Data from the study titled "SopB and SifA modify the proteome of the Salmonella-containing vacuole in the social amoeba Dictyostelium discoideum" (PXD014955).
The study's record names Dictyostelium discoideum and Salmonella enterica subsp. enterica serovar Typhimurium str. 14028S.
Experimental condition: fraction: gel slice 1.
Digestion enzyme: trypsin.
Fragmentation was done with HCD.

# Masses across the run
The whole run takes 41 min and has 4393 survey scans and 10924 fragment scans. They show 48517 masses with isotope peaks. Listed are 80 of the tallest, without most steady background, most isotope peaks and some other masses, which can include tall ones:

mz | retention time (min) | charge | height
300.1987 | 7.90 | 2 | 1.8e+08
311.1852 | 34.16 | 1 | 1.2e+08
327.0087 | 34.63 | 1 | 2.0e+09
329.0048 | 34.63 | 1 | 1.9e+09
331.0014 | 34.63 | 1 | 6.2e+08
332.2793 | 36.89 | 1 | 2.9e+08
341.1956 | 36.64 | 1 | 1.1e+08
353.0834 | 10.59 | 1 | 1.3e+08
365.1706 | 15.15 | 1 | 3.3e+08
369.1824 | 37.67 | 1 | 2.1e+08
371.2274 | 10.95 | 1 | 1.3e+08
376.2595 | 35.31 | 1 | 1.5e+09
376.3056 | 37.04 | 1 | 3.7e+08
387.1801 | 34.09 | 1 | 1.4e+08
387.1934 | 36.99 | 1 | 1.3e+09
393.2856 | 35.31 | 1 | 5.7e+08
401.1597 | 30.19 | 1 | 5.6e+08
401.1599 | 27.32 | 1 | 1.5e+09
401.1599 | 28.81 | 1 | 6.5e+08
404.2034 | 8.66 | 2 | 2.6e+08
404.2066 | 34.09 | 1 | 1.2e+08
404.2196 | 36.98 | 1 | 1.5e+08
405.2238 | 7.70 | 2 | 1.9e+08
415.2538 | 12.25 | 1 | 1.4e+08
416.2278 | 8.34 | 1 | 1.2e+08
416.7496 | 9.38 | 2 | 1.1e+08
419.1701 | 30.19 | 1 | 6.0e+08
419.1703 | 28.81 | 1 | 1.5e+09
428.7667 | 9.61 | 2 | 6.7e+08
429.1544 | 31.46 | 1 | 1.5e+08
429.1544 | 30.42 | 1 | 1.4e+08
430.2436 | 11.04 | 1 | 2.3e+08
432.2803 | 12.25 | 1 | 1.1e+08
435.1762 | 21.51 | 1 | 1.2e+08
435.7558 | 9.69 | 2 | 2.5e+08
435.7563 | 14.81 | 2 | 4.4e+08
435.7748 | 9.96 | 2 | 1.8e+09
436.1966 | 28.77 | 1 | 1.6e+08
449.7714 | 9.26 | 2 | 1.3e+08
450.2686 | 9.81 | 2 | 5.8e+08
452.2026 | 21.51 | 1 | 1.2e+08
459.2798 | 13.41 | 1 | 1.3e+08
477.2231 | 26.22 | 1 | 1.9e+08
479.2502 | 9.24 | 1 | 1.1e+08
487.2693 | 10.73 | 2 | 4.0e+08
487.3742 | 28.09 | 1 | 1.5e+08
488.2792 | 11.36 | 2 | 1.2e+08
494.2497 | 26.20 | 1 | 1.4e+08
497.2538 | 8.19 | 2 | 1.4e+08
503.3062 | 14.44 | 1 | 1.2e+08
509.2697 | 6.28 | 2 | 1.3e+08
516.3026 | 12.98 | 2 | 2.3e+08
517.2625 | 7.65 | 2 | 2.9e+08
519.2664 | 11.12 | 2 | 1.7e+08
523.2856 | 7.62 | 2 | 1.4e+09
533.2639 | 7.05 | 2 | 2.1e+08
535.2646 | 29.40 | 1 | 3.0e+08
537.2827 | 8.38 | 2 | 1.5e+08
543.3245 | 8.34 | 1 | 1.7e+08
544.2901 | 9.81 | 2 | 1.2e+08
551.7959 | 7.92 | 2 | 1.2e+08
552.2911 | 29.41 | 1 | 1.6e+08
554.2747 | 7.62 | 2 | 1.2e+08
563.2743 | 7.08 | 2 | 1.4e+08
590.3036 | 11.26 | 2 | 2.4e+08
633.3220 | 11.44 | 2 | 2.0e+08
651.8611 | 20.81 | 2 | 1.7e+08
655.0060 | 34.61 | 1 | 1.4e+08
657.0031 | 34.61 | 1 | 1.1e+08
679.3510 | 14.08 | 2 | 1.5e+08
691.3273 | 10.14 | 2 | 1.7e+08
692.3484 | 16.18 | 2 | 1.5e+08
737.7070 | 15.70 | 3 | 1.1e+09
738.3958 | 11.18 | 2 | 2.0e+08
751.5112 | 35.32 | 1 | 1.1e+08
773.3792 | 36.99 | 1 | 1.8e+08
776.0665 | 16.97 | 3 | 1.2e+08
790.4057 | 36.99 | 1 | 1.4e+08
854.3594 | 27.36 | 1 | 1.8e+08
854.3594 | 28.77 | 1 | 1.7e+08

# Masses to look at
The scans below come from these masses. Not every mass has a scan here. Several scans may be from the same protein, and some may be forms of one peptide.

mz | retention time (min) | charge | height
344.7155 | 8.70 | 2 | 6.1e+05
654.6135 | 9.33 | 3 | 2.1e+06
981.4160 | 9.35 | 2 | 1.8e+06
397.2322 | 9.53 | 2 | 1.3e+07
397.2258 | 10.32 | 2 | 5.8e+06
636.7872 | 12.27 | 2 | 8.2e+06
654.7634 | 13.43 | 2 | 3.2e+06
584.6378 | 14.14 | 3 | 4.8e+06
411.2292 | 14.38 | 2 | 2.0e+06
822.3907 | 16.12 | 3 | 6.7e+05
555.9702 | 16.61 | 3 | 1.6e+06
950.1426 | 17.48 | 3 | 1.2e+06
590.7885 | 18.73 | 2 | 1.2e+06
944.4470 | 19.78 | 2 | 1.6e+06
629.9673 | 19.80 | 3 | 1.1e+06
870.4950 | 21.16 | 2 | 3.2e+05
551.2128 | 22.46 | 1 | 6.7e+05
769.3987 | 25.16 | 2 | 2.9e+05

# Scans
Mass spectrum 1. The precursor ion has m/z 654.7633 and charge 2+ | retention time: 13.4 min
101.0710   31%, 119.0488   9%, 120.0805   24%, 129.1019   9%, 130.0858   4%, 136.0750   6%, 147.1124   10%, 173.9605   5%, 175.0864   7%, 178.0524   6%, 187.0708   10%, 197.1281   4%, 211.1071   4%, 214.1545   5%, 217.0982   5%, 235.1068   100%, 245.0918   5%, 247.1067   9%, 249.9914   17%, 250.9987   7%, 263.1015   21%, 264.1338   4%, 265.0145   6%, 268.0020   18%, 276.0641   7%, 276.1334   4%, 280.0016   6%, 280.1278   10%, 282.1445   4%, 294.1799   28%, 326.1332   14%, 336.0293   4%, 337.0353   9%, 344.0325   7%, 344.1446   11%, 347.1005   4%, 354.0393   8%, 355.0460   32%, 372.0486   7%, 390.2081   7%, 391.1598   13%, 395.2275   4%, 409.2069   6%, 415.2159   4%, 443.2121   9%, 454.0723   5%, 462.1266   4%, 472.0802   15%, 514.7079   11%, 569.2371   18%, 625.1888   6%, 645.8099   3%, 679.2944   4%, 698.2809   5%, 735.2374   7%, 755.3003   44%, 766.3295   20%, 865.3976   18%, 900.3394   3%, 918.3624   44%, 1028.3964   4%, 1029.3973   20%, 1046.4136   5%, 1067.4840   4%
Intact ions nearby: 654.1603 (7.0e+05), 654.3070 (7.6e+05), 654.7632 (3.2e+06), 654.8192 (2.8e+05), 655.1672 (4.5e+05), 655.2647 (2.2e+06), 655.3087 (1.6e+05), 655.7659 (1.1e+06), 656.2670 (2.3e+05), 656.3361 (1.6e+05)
Match: DFQYGEC[Carbamidomethyl]DFK
Match probability: 99%
Source protein: Calcium-transporting ATPase PAT1 (patA, P54678)
Fragment matches: y(1) at 147.11, y(2) at 294.18, y(3) at 409.21, y(4) at 569.24, y(5) at 698.28, y(6) at 755.30, y(7) at 918.36, y(8) at 1046.41, b(2) at 263.10, b(3) at 391.16, y(1)-H2O at 129.10, y(1)-NH3 at 130.09, y(8)-NH3 at 1029.40, y(8)-H2O^2 at 514.71, b(2)-H2O at 245.09, a(2) at 235.11, internal-GE at 187.07, internal-C[Carbamidomethyl]D at 276.06, internal-FQ at 276.13, internal-GEC[Carbamidomethyl] at 347.10, internal-GEC[Carbamidomethyl]D at 462.13, imm Q at 101.07, imm F at 120.08, imm Y at 136.08

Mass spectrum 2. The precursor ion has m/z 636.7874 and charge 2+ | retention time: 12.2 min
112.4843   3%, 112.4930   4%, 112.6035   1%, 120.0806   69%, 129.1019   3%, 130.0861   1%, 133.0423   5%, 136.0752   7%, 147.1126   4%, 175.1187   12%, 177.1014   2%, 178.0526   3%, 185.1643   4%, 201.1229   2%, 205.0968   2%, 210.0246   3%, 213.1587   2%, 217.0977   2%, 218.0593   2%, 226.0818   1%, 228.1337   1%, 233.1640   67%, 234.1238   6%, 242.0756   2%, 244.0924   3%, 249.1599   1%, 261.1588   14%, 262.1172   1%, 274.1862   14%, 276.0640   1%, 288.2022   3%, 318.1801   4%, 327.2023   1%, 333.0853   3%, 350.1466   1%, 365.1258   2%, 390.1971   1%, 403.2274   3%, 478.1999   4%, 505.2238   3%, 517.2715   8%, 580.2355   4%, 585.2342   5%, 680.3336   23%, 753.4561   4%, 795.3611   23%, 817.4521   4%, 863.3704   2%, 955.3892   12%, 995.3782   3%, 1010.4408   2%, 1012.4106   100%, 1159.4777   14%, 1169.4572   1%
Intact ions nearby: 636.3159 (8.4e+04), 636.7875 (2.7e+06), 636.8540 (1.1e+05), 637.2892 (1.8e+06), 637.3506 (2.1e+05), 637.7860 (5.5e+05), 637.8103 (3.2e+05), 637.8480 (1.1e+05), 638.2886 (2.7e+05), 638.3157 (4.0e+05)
Match: LFGC[Carbamidomethyl]DYNEVR
Match probability: 99%
Source protein: Calcium-transporting ATPase PAT1 (patA, P54678)
Fragment matches: y(1) at 175.12, y(2) at 274.19, y(3) at 403.23, y(4) at 517.27, y(5) at 680.33, y(6) at 795.36, y(7) at 955.39, y(7)^2 at 478.20, y(8) at 1012.41, y(9) at 1159.48, b(2) at 261.16, b(3) at 318.18, y(8)-NH3 at 995.38, a(2) at 233.16, internal-FG-CO at 177.10, internal-FG at 205.10, internal-GC[Carbamidomethyl] at 218.06, internal-NE-H2O at 226.08, internal-NE at 244.09, internal-C[Carbamidomethyl]D at 276.06, internal-GC[Carbamidomethyl]D at 333.09, internal-FGC[Carbamidomethyl] at 365.13, imm F at 120.08, imm C(cam) at 133.04, imm Y at 136.08

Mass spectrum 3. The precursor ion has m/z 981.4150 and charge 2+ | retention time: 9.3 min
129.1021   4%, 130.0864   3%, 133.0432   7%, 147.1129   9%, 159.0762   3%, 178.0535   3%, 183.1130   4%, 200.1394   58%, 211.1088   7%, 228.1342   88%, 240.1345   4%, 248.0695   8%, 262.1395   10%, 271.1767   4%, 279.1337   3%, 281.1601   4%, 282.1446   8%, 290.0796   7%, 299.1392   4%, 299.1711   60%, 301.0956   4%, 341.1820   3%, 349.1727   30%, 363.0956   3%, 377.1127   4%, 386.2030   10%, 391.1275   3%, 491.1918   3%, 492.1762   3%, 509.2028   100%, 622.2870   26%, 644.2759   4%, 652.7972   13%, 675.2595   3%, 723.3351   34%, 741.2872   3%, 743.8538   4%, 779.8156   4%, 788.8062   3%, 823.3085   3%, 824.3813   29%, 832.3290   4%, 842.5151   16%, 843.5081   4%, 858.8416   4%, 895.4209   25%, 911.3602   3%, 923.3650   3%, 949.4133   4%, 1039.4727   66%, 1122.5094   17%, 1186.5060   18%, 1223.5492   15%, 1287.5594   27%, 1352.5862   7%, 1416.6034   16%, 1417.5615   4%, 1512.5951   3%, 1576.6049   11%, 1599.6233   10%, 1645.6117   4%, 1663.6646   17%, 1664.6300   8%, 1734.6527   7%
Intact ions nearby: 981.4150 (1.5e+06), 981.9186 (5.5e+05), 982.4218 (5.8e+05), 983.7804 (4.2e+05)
Match: NLASC[Carbamidomethyl]ETM[Oxidation]GSATTIC[Carbamidomethyl]SDK
Match probability: 99%
Source protein: Calcium-transporting ATPase PAT1 (patA, P54678)
Fragment matches: y(1) at 147.11, y(2) at 262.14, y(3) at 349.17, y(4) at 509.20, y(5) at 622.29, y(6) at 723.34, y(7) at 824.38, y(8) at 895.42, y(10) at 1039.47, y(11) at 1186.51, y(12) at 1287.56, y(12)^2 at 644.28, y(13) at 1416.60, y(15) at 1663.66, y(15)^2 at 832.33, b(2) at 228.13, b(3) at 299.17, b(4) at 386.20, b(8) at 923.37, y(1)-H2O at 129.10, y(1)-NH3 at 130.09, y(4)-H2O at 491.19, y(4)-NH3 at 492.18, y(11)-CH4SO at 1122.51, y(12)-CH4SO at 1223.55, y(14)-H2O^2 at 779.82, y(16)-H2O^2 at 858.84, b(2)-NH3 at 211.11, b(3)-H2O at 281.16, b(3)-NH3 at 282.14, a(2) at 200.14, a(3) at 271.18, precursor-CH4SO^2 at 949.41, internal-AS at 159.08, internal-SC[Carbamidomethyl] at 248.07, internal-C[Carbamidomethyl]E at 290.08, internal-C[Carbamidomethyl]SD at 363.10, internal-SC[Carbamidomethyl]E at 377.11, internal-C[Carbamidomethyl]ET at 391.13, imm C(cam) at 133.04

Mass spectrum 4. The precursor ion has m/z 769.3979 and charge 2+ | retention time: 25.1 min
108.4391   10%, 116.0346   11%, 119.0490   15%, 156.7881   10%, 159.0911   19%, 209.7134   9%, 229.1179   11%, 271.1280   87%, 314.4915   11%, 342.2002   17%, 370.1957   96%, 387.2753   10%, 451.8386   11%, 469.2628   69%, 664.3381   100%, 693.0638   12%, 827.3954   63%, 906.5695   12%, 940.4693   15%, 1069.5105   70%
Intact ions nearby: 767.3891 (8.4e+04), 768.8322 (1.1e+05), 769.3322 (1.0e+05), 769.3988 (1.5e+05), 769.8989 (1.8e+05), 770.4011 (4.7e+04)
Match: [Formyl]-LEVVELYPFSSAR
Match probability: 40%
Source protein: Calcium-transporting ATPase PAT1 (patA, P54678), if the peptide is right
Fragment matches: y(6) at 664.34, y(7) at 827.40, b(2) at 271.13, b(3) at 370.20, b(4) at 469.26, a(3) at 342.20, internal-EV at 229.12

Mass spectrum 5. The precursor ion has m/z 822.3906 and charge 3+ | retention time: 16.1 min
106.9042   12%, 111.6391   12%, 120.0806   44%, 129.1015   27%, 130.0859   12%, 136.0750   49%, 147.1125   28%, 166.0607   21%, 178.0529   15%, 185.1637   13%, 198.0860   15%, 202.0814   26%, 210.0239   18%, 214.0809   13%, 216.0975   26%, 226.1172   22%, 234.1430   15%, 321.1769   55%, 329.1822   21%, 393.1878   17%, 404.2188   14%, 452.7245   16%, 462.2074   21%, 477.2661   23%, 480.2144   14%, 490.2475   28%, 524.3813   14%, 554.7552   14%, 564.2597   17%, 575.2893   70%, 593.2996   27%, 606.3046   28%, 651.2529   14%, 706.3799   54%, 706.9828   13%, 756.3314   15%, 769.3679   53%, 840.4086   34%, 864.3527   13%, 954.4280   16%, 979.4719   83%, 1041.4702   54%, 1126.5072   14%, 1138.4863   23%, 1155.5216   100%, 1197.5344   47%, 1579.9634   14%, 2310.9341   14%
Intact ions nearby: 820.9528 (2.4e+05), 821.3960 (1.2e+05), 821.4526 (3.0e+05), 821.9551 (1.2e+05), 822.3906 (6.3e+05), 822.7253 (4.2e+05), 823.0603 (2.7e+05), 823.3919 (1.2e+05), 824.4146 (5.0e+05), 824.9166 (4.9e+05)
Match: [Formyl]-HVQSILTDGM[Oxidation]AINSNAYEGVSSK
Match probability: 90%
Source protein: Calcium-transporting ATPase PAT1 (patA, P54678)
Fragment matches: y(1) at 147.11, y(2) at 234.14, y(3) at 321.18, y(5) at 477.27, y(6) at 606.30, y(7) at 769.37, y(8) at 840.41, y(9) at 954.43, y(10) at 1041.47, y(11) at 1155.52, b(1) at 166.06, b(3) at 393.19, b(4) at 480.21, b(5) at 593.30, b(6) at 706.38, b(7)^2 at 404.22, b(9) at 979.47, b(9)^2 at 490.25, b(10) at 1126.51, b(11) at 1197.53, y(1)-H2O at 129.10, y(1)-NH3 at 130.09, y(11)-NH3 at 1138.49, b(4)-H2O at 462.21, b(5)-H2O at 575.29, b(8)-H2O^2 at 452.72, b(10)-H2O^2 at 554.76, internal-QS-H2O at 198.09, internal-NS at 202.08, internal-QS at 216.10, internal-QSI at 329.18, imm Y at 136.08

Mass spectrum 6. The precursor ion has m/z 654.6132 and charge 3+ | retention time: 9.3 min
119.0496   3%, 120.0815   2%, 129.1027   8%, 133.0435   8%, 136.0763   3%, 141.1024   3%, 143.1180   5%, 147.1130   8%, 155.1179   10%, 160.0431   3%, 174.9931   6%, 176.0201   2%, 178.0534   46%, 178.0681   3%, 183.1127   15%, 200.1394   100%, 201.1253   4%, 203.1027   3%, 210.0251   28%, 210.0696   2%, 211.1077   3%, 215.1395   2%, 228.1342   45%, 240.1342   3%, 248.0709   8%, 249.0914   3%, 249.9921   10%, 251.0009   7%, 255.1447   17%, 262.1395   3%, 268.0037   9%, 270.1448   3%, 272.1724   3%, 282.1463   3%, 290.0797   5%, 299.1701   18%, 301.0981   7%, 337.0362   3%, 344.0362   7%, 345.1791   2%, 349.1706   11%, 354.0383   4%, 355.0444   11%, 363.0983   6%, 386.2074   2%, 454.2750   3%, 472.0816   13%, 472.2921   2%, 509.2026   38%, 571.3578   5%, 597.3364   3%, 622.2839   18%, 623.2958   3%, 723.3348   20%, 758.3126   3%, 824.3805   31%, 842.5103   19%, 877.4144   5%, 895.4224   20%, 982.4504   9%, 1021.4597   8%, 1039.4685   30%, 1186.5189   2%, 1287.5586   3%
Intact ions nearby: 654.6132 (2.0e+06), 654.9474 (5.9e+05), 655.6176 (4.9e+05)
Same neutral mass as scan 3, at another charge and at about the same time. The peaks in common include that scan's y(4), y(5), y(6), y(7), y(8), y(10), y(11) and y(12).
Match: NLASC[Carbamidomethyl]ETM[Oxidation]GSATTIC[Carbamidomethyl]SDK
Match probability: 99%
Source protein: Calcium-transporting ATPase PAT1 (patA, P54678)
Fragment matches: y(1) at 147.11, y(2) at 262.14, y(3) at 349.17, y(4) at 509.20, y(5) at 622.28, y(6) at 723.33, y(7) at 824.38, y(8) at 895.42, y(9) at 982.45, y(10) at 1039.47, y(11) at 1186.52, y(12) at 1287.56, b(2) at 228.13, b(3) at 299.17, b(4) at 386.21, y(1)-H2O at 129.10, y(8)-H2O at 877.41, y(10)-H2O at 1021.46, b(2)-NH3 at 211.11, b(3)-NH3 at 282.15, b(7)-H2O at 758.31, a(2) at 200.14, internal-TT at 203.10, internal-TI at 215.14, internal-SC[Carbamidomethyl] at 248.07, internal-TM[Oxidation] at 249.09, internal-C[Carbamidomethyl]E at 290.08, internal-C[Carbamidomethyl]SD at 363.10, imm C(cam) at 133.04

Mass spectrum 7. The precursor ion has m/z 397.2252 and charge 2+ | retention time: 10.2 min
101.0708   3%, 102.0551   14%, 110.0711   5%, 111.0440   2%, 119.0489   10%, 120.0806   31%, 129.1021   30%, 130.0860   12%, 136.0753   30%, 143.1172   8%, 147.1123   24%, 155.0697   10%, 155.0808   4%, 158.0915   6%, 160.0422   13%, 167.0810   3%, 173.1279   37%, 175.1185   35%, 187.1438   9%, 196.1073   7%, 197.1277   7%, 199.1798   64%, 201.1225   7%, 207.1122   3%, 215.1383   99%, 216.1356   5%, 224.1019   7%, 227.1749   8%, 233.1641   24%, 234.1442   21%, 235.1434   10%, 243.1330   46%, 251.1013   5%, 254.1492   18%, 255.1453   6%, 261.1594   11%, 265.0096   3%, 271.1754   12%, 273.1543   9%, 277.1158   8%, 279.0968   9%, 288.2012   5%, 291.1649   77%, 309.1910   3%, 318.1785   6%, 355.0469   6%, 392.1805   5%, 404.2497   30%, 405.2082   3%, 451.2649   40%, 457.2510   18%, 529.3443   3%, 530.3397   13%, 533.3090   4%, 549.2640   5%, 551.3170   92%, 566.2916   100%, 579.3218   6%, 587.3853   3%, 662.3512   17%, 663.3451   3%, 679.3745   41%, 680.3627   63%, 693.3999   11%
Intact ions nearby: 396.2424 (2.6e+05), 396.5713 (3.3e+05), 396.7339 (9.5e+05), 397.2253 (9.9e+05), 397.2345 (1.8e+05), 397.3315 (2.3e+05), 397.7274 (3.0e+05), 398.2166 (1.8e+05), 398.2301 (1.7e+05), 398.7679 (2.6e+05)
Match: LEFIGSK
Match probability: 99%
Source protein: Calcium-transporting ATPase PAT1 (patA, P54678)
Fragment matches: y(1) at 147.11, y(2) at 234.14, y(3) at 291.16, y(4) at 404.25, y(5) at 551.32, y(6) at 680.36, b(2) at 243.13, y(1)-H2O at 129.10, y(1)-NH3 at 130.09, y(2)-H2O at 216.14, y(3)-H2O at 273.15, y(5)-H2O at 533.31, y(6)-H2O at 662.35, a(2) at 215.14, internal-FI-CO at 233.16, internal-FI at 261.16, internal-EF at 277.12, internal-FIG at 318.18, imm E at 102.06, imm F at 120.08

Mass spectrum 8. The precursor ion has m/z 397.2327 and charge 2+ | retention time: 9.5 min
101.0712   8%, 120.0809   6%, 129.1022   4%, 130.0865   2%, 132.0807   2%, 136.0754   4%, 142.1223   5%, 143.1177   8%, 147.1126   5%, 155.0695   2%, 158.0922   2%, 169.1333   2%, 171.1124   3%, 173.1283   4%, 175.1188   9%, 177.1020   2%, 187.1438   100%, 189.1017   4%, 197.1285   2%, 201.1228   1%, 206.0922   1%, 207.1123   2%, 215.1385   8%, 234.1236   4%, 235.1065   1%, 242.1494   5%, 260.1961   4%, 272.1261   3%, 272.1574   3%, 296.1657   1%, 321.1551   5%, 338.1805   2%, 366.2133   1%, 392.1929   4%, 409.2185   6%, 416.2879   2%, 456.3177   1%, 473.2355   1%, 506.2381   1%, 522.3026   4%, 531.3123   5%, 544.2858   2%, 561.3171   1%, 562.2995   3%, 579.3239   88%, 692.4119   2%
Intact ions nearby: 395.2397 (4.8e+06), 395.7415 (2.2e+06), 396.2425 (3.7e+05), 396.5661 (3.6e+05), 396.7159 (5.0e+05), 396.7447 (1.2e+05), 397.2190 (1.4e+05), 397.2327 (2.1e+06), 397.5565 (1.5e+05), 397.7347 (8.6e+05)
Match: TIGLAYR
Match probability: 99%
Source protein: Calcium-transporting ATPase PAT1 (patA, P54678)
Fragment matches: y(1) at 175.12, y(2) at 338.18, y(3) at 409.22, y(4) at 522.30, y(5) at 579.32, y(6) at 692.41, b(2) at 215.14, b(3) at 272.16, y(1)-NH3 at 158.09, y(2)-NH3 at 321.16, y(3)-NH3 at 392.19, y(5)-NH3 at 562.30, b(2)-H2O at 197.13, a(2) at 187.14, internal-IG-CO at 143.12, internal-IG at 171.11, internal-AY-CO at 207.11, internal-AY at 235.11, internal-GLA at 242.15, imm Y at 136.08

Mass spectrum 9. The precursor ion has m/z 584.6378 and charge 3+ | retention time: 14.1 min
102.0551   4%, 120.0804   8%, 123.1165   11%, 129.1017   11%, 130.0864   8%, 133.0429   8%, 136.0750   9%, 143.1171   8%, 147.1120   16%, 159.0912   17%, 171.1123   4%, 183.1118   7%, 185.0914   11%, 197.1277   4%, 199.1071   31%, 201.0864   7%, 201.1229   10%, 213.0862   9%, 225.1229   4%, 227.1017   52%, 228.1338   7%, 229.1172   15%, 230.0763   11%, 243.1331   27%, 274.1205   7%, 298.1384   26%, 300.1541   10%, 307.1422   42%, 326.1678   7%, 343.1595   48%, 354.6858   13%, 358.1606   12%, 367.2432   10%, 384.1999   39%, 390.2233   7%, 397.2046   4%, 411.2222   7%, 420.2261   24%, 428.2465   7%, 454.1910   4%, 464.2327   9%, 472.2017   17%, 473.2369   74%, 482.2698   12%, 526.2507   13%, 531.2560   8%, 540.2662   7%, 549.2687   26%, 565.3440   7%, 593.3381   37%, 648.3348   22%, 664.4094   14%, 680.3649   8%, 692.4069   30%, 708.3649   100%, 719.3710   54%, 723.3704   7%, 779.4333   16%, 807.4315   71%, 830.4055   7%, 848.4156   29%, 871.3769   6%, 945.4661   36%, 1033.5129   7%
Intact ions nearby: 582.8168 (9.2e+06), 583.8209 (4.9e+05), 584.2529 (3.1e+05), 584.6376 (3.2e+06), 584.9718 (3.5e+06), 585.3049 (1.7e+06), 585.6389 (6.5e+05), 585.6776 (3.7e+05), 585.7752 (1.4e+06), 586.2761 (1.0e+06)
Match: DPLRPEVPEAVEIC[Carbamidomethyl]K
Match probability: 99%
Source protein: Calcium-transporting ATPase PAT1 (patA, P54678)
Fragment matches: y(1) at 147.11, y(2) at 307.14, y(3) at 420.23, y(4) at 549.27, y(5) at 648.33, y(6) at 719.37, y(7) at 848.42, y(8) at 945.47, y(8)^2 at 473.24, b(2) at 213.09, b(3) at 326.17, b(4) at 482.27, b(6) at 708.36, b(6)^2 at 354.69, b(7) at 807.43, y(1)-H2O at 129.10, y(1)-NH3 at 130.09, y(4)-H2O at 531.26, y(7)-H2O at 830.41, y(8)-H2O^2 at 464.23, a(2) at 185.09, a(6) at 680.36, a(7) at 779.43, internal-AV-CO at 143.12, internal-AV at 171.11, internal-VP at 197.13, internal-PE-CO at 199.11, internal-EA at 201.09, internal-EV-CO at 201.12, internal-EI-H2O at 225.12, internal-PE at 227.10, internal-EV at 229.12, internal-EI at 243.13, internal-IC[Carbamidomethyl] at 274.12, internal-PEA at 298.14, internal-EAV at 300.15, internal-PLR at 367.24, internal-VPEA at 397.20, internal-PEAVE at 526.25, internal-PLRPE at 593.34, internal-PLRPEV at 692.41, imm E at 102.06, imm C(cam) at 133.04

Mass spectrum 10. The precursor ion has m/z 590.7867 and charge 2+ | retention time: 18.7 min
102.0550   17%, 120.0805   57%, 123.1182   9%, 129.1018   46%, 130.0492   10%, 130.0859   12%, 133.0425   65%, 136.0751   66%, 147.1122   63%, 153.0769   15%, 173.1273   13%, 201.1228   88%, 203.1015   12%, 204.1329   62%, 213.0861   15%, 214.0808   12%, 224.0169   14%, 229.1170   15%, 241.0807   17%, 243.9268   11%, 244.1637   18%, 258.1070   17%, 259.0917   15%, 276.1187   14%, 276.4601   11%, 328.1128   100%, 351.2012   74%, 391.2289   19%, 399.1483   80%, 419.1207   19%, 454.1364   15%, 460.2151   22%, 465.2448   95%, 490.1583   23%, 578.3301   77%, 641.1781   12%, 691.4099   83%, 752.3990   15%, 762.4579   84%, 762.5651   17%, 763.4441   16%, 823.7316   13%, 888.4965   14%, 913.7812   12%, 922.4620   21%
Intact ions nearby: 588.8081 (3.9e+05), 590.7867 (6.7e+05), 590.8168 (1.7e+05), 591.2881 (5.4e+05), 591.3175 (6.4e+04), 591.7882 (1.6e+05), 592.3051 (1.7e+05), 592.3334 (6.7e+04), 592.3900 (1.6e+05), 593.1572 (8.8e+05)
Match: [Formyl]-TEC[Carbamidomethyl]ALLNFGK
Match probability: 90%
Source protein: Calcium-transporting ATPase PAT1 (patA, P54678)
Fragment matches: y(1) at 147.11, y(2) at 204.13, y(3) at 351.20, y(4) at 465.24, y(5) at 578.33, y(6) at 691.41, b(1) at 130.05, b(2) at 259.09, b(3) at 419.12, b(4) at 490.16, y(1)-H2O at 129.10, y(1)-NH3 at 130.09, b(2)-H2O at 241.08, a(1) at 102.06, imm F at 120.08, imm C(cam) at 133.04

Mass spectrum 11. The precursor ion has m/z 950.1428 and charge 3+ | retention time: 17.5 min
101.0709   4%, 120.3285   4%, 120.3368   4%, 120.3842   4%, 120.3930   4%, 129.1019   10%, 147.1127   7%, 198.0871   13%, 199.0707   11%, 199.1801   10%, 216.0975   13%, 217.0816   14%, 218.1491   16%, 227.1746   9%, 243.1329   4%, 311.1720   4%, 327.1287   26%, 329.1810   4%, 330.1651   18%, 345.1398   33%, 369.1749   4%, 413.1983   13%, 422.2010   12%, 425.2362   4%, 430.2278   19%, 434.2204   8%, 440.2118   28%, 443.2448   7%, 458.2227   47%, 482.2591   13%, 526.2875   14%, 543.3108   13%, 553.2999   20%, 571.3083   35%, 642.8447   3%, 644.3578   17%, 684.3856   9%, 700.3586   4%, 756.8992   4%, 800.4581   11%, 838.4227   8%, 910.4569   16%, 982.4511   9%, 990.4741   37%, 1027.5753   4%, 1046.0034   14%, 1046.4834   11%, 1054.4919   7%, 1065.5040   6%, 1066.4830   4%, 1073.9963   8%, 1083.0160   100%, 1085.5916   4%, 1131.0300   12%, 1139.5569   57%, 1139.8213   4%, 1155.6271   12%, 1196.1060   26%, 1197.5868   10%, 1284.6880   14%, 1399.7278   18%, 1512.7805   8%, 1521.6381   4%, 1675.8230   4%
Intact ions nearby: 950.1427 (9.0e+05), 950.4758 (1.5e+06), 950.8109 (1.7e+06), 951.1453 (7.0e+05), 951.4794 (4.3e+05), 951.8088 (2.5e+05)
Match: GASEIILGQC[Carbamidomethyl]GSYLDEAGNIRPISEAK
Match probability: 99%
Source protein: Calcium-transporting ATPase PAT1 (patA, P54678)
Fragment matches: y(1) at 147.11, y(2) at 218.15, y(4) at 434.22, y(6) at 644.36, y(7) at 800.46, y(9) at 1027.58, y(11) at 1155.63, y(12) at 1284.69, y(12)^2 at 642.84, y(13) at 1399.73, y(13)^2 at 700.36, y(14) at 1512.78, y(14)^2 at 756.90, y(15) at 1675.82, y(15)^2 at 838.42, y(17)^2 at 910.46, y(18)^2 at 990.47, y(19)^2 at 1054.49, y(20)^2 at 1083.02, y(21)^2 at 1139.56, y(22)^2 at 1196.11, b(3) at 216.10, b(4) at 345.14, b(5) at 458.22, b(6) at 571.31, b(7) at 684.39, y(1)-H2O at 129.10, y(3)-H2O at 329.18, y(3)-NH3 at 330.17, y(19)-NH3^2 at 1046.00, y(20)-H2O^2 at 1074.00, y(21)-NH3^2 at 1131.03, b(3)-H2O at 198.09, b(4)-H2O at 327.13, b(5)-H2O at 440.21, b(6)-H2O at 553.30, a(2) at 101.07, a(5) at 430.23, a(6) at 543.31, internal-SE-H2O at 199.07, internal-II-CO at 199.18, internal-SE at 217.08, internal-II at 227.17, internal-EI at 243.13, internal-SEII at 443.24

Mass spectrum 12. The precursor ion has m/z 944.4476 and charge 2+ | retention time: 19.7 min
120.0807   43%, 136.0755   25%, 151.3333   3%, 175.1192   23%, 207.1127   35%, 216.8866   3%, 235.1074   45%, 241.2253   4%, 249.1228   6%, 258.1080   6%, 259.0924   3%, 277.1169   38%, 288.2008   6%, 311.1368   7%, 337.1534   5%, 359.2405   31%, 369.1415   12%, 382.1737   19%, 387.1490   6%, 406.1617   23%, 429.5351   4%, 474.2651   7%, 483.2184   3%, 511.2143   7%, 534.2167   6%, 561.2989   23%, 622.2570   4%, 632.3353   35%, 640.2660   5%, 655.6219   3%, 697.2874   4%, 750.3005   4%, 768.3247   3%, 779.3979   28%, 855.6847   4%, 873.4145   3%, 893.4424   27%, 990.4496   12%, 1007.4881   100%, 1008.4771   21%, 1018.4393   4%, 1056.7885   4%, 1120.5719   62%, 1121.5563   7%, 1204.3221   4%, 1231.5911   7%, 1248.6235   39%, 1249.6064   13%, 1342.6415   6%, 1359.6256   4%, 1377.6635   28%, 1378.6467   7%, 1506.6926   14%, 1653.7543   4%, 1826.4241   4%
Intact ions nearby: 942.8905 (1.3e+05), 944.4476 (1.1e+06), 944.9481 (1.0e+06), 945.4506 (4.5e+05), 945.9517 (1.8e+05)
Match: AYFEEQINNFASDALR
Match probability: 99%
Source protein: Calcium-transporting ATPase PAT1 (patA, P54678)
Fragment matches: y(1) at 175.12, y(2) at 288.20, y(3) at 359.24, y(4) at 474.27, y(5) at 561.30, y(6) at 632.34, y(7) at 779.40, y(8) at 893.44, y(9) at 1007.49, y(10) at 1120.57, y(11) at 1248.62, y(12) at 1377.66, y(13) at 1506.69, y(14) at 1653.75, b(2) at 235.11, b(3) at 382.17, b(4) at 511.21, b(5) at 640.27, b(6) at 768.32, y(9)-NH3 at 990.45, y(11)-NH3 at 1231.59, b(5)-H2O at 622.26, b(6)-H2O at 750.30, a(2) at 207.11, a(4) at 483.22, internal-FE-CO at 249.12, internal-EQ at 258.11, internal-EE at 259.09, internal-FE at 277.12, internal-YF at 311.14, internal-EEQ-H2O at 369.14, internal-EEQ at 387.15, internal-FEE at 406.16, internal-FEEQ at 534.22, imm F at 120.08, imm Y at 136.08

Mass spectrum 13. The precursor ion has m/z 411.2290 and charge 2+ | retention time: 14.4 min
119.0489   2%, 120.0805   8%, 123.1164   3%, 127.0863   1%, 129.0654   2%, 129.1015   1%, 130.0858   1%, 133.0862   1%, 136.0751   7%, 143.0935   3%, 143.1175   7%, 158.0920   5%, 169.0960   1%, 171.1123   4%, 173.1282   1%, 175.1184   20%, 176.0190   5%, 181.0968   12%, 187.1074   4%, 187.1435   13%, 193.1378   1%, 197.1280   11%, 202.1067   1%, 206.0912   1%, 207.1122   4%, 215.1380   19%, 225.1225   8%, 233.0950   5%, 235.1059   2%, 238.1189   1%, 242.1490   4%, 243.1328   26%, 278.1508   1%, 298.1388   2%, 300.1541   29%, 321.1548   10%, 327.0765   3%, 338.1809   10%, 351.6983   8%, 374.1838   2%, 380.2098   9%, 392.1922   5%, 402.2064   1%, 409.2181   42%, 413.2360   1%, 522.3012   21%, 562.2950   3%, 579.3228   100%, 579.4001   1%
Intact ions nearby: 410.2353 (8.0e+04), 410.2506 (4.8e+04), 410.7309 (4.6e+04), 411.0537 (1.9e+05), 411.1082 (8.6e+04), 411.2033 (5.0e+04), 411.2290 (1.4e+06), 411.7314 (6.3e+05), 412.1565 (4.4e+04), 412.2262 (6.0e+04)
Relative to scan 8, the neutral mass is about 27.99 Da heavier. The peaks in common include scan 8's y(1), y(2), y(3), y(4) and y(5). Shifted by that mass: scan 8's b(2) to 243.13, b(3) to 300.15.
Match: [Formyl]-TIGLAYR
Match probability: 80%
Also possible: T[Formyl]IGLAYR (confidence 5%)
Source protein: Calcium-transporting ATPase PAT1 (patA, P54678)
Fragment matches (first sequence): y(1) at 175.12, y(2) at 338.18, y(3) at 409.22, y(4) at 522.30, y(5) at 579.32, b(2) at 243.13, b(3) at 300.15, b(4) at 413.24, y(1)-NH3 at 158.09, y(2)-NH3 at 321.15, y(3)-NH3 at 392.19, y(5)-NH3 at 562.30, b(2)-H2O at 225.12, a(2) at 215.14, internal-IG-CO at 143.12, internal-IG at 171.11, internal-AY-CO at 207.11, internal-AY at 235.11, internal-GLA at 242.15, imm Y at 136.08

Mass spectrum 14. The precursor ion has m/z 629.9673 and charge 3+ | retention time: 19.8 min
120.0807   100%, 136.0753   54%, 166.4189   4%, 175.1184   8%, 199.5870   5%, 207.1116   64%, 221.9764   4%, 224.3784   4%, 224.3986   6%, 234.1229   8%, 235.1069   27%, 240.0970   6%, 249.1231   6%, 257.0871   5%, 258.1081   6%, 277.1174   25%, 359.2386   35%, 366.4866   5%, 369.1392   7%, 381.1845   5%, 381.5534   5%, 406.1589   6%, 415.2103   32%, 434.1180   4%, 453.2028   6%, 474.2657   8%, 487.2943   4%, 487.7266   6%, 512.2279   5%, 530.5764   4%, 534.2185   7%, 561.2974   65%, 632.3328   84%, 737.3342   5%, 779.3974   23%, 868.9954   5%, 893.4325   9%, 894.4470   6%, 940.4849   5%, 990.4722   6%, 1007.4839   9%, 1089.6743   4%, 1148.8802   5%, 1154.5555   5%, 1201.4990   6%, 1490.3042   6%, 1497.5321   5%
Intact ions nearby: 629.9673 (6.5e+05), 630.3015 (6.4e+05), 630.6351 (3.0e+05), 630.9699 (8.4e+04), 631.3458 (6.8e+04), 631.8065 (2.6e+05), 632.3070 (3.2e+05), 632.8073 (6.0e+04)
The same neutral mass as scan 12, in a different charge state and at about the same time. Shared peaks include that scan's b(2), y(1), y(3), y(4), y(5), y(6), y(7) and y(9).
Match: AYFEEQINNFASDALR
Match probability: 99%
Source protein: Calcium-transporting ATPase PAT1 (patA, P54678)
Fragment matches: y(1) at 175.12, y(3) at 359.24, y(4) at 474.27, y(5) at 561.30, y(6) at 632.33, y(7) at 779.40, y(9) at 1007.48, b(2) at 235.11, a(2) at 207.11, internal-EQ-H2O at 240.10, internal-FE-CO at 249.12, internal-EQ at 258.11, internal-FE at 277.12, internal-FEE at 406.16, internal-FEEQ at 534.22, imm F at 120.08, imm Y at 136.08

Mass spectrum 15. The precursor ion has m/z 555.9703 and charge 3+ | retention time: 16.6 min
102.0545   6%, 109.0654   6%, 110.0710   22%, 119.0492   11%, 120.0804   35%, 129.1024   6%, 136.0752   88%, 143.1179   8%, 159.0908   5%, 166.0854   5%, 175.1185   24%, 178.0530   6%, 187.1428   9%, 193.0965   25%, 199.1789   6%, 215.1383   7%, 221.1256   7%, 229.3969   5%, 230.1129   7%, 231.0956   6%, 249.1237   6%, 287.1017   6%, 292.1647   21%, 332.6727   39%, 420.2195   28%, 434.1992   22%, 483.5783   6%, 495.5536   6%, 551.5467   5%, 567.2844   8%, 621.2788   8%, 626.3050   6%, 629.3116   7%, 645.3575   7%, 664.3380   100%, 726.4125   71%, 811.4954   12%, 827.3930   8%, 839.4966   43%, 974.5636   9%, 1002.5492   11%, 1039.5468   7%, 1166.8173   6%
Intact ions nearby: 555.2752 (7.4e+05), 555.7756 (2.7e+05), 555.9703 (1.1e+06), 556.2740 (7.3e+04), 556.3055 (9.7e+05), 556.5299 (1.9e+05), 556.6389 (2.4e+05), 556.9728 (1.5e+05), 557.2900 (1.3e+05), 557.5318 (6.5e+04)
Match: RLEVVELYPFSSAR
Match probability: 90%
Source protein: Calcium-transporting ATPase PAT1 (patA, P54678)
Fragment matches: y(1) at 175.12, y(4) at 420.22, y(5) at 567.28, y(6) at 664.34, y(6)^2 at 332.67, y(7) at 827.39, b(6) at 726.41, b(7) at 839.50, b(8) at 1002.55, a(7) at 811.50, a(8) at 974.56, imm E at 102.05, imm F at 120.08, imm Y at 136.08

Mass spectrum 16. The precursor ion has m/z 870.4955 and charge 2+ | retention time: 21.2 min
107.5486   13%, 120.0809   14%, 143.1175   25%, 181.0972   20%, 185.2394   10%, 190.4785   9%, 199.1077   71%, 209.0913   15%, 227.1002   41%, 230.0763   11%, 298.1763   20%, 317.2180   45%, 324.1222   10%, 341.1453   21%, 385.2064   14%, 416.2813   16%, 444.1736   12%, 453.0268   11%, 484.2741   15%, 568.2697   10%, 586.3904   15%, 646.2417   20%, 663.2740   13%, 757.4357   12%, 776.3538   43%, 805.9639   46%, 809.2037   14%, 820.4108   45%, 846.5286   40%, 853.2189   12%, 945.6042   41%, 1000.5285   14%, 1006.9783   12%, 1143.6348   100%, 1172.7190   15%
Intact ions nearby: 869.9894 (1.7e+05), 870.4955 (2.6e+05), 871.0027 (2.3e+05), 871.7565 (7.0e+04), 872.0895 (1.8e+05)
Match: EPPENNLVFIGIVGIK at M+1
Match probability: 90%
Source protein: Calcium-transporting ATPase PAT1 (patA, P54678)
Fragment matches: y(3) at 317.22, y(4) at 416.28, y(6) at 586.39, y(8) at 846.53, y(9) at 945.60, y(11) at 1172.72, b(2) at 227.10, b(2)-H2O at 209.09, b(6)-H2O at 663.27, b(7)-H2O at 776.35, a(2) at 199.11, internal-PENNL at 568.27, imm F at 120.08

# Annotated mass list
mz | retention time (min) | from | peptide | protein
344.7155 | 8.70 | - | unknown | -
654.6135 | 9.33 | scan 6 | NLASC[Carbamidomethyl]ETM[Oxidation]GSATTIC[Carbamidomethyl]SDK | patA
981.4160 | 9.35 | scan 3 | NLASC[Carbamidomethyl]ETM[Oxidation]GSATTIC[Carbamidomethyl]SDK | patA
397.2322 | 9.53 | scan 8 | TIGLAYR | patA
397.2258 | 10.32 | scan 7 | LEFIGSK | patA
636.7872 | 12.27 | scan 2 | LFGC[Carbamidomethyl]DYNEVR | patA
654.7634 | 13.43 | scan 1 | DFQYGEC[Carbamidomethyl]DFK | patA
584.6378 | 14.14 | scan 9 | DPLRPEVPEAVEIC[Carbamidomethyl]K | patA
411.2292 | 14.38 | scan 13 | [Formyl]-TIGLAYR (site uncertain) | patA
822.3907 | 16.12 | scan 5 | [Formyl]-HVQSILTDGM[Oxidation]AINSNAYEGVSSK | patA
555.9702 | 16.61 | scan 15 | RLEVVELYPFSSAR | patA
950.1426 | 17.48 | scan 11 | GASEIILGQC[Carbamidomethyl]GSYLDEAGNIRPISEAK | patA
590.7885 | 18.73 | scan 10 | [Formyl]-TEC[Carbamidomethyl]ALLNFGK | patA
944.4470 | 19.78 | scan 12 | AYFEEQINNFASDALR | patA
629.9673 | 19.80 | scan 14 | AYFEEQINNFASDALR | patA
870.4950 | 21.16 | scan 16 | EPPENNLVFIGIVGIK at M+1 | patA
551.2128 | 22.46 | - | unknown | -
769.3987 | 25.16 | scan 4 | [Formyl]-LEVVELYPFSSAR (only a guess) | patA, if the peptide is right

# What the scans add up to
- Scans 1, 2, 3, 5, 6, 7, 8, 9, 10, 11, 12, 13, 14, 15 and 16: 12 peptides of Calcium-transporting ATPase PAT1 (patA, P54678). These scans cover residues 369-386, 419-441, 444-470, 472-485 and 504-594 of its 1115 residues. Scan 4 may belong here too.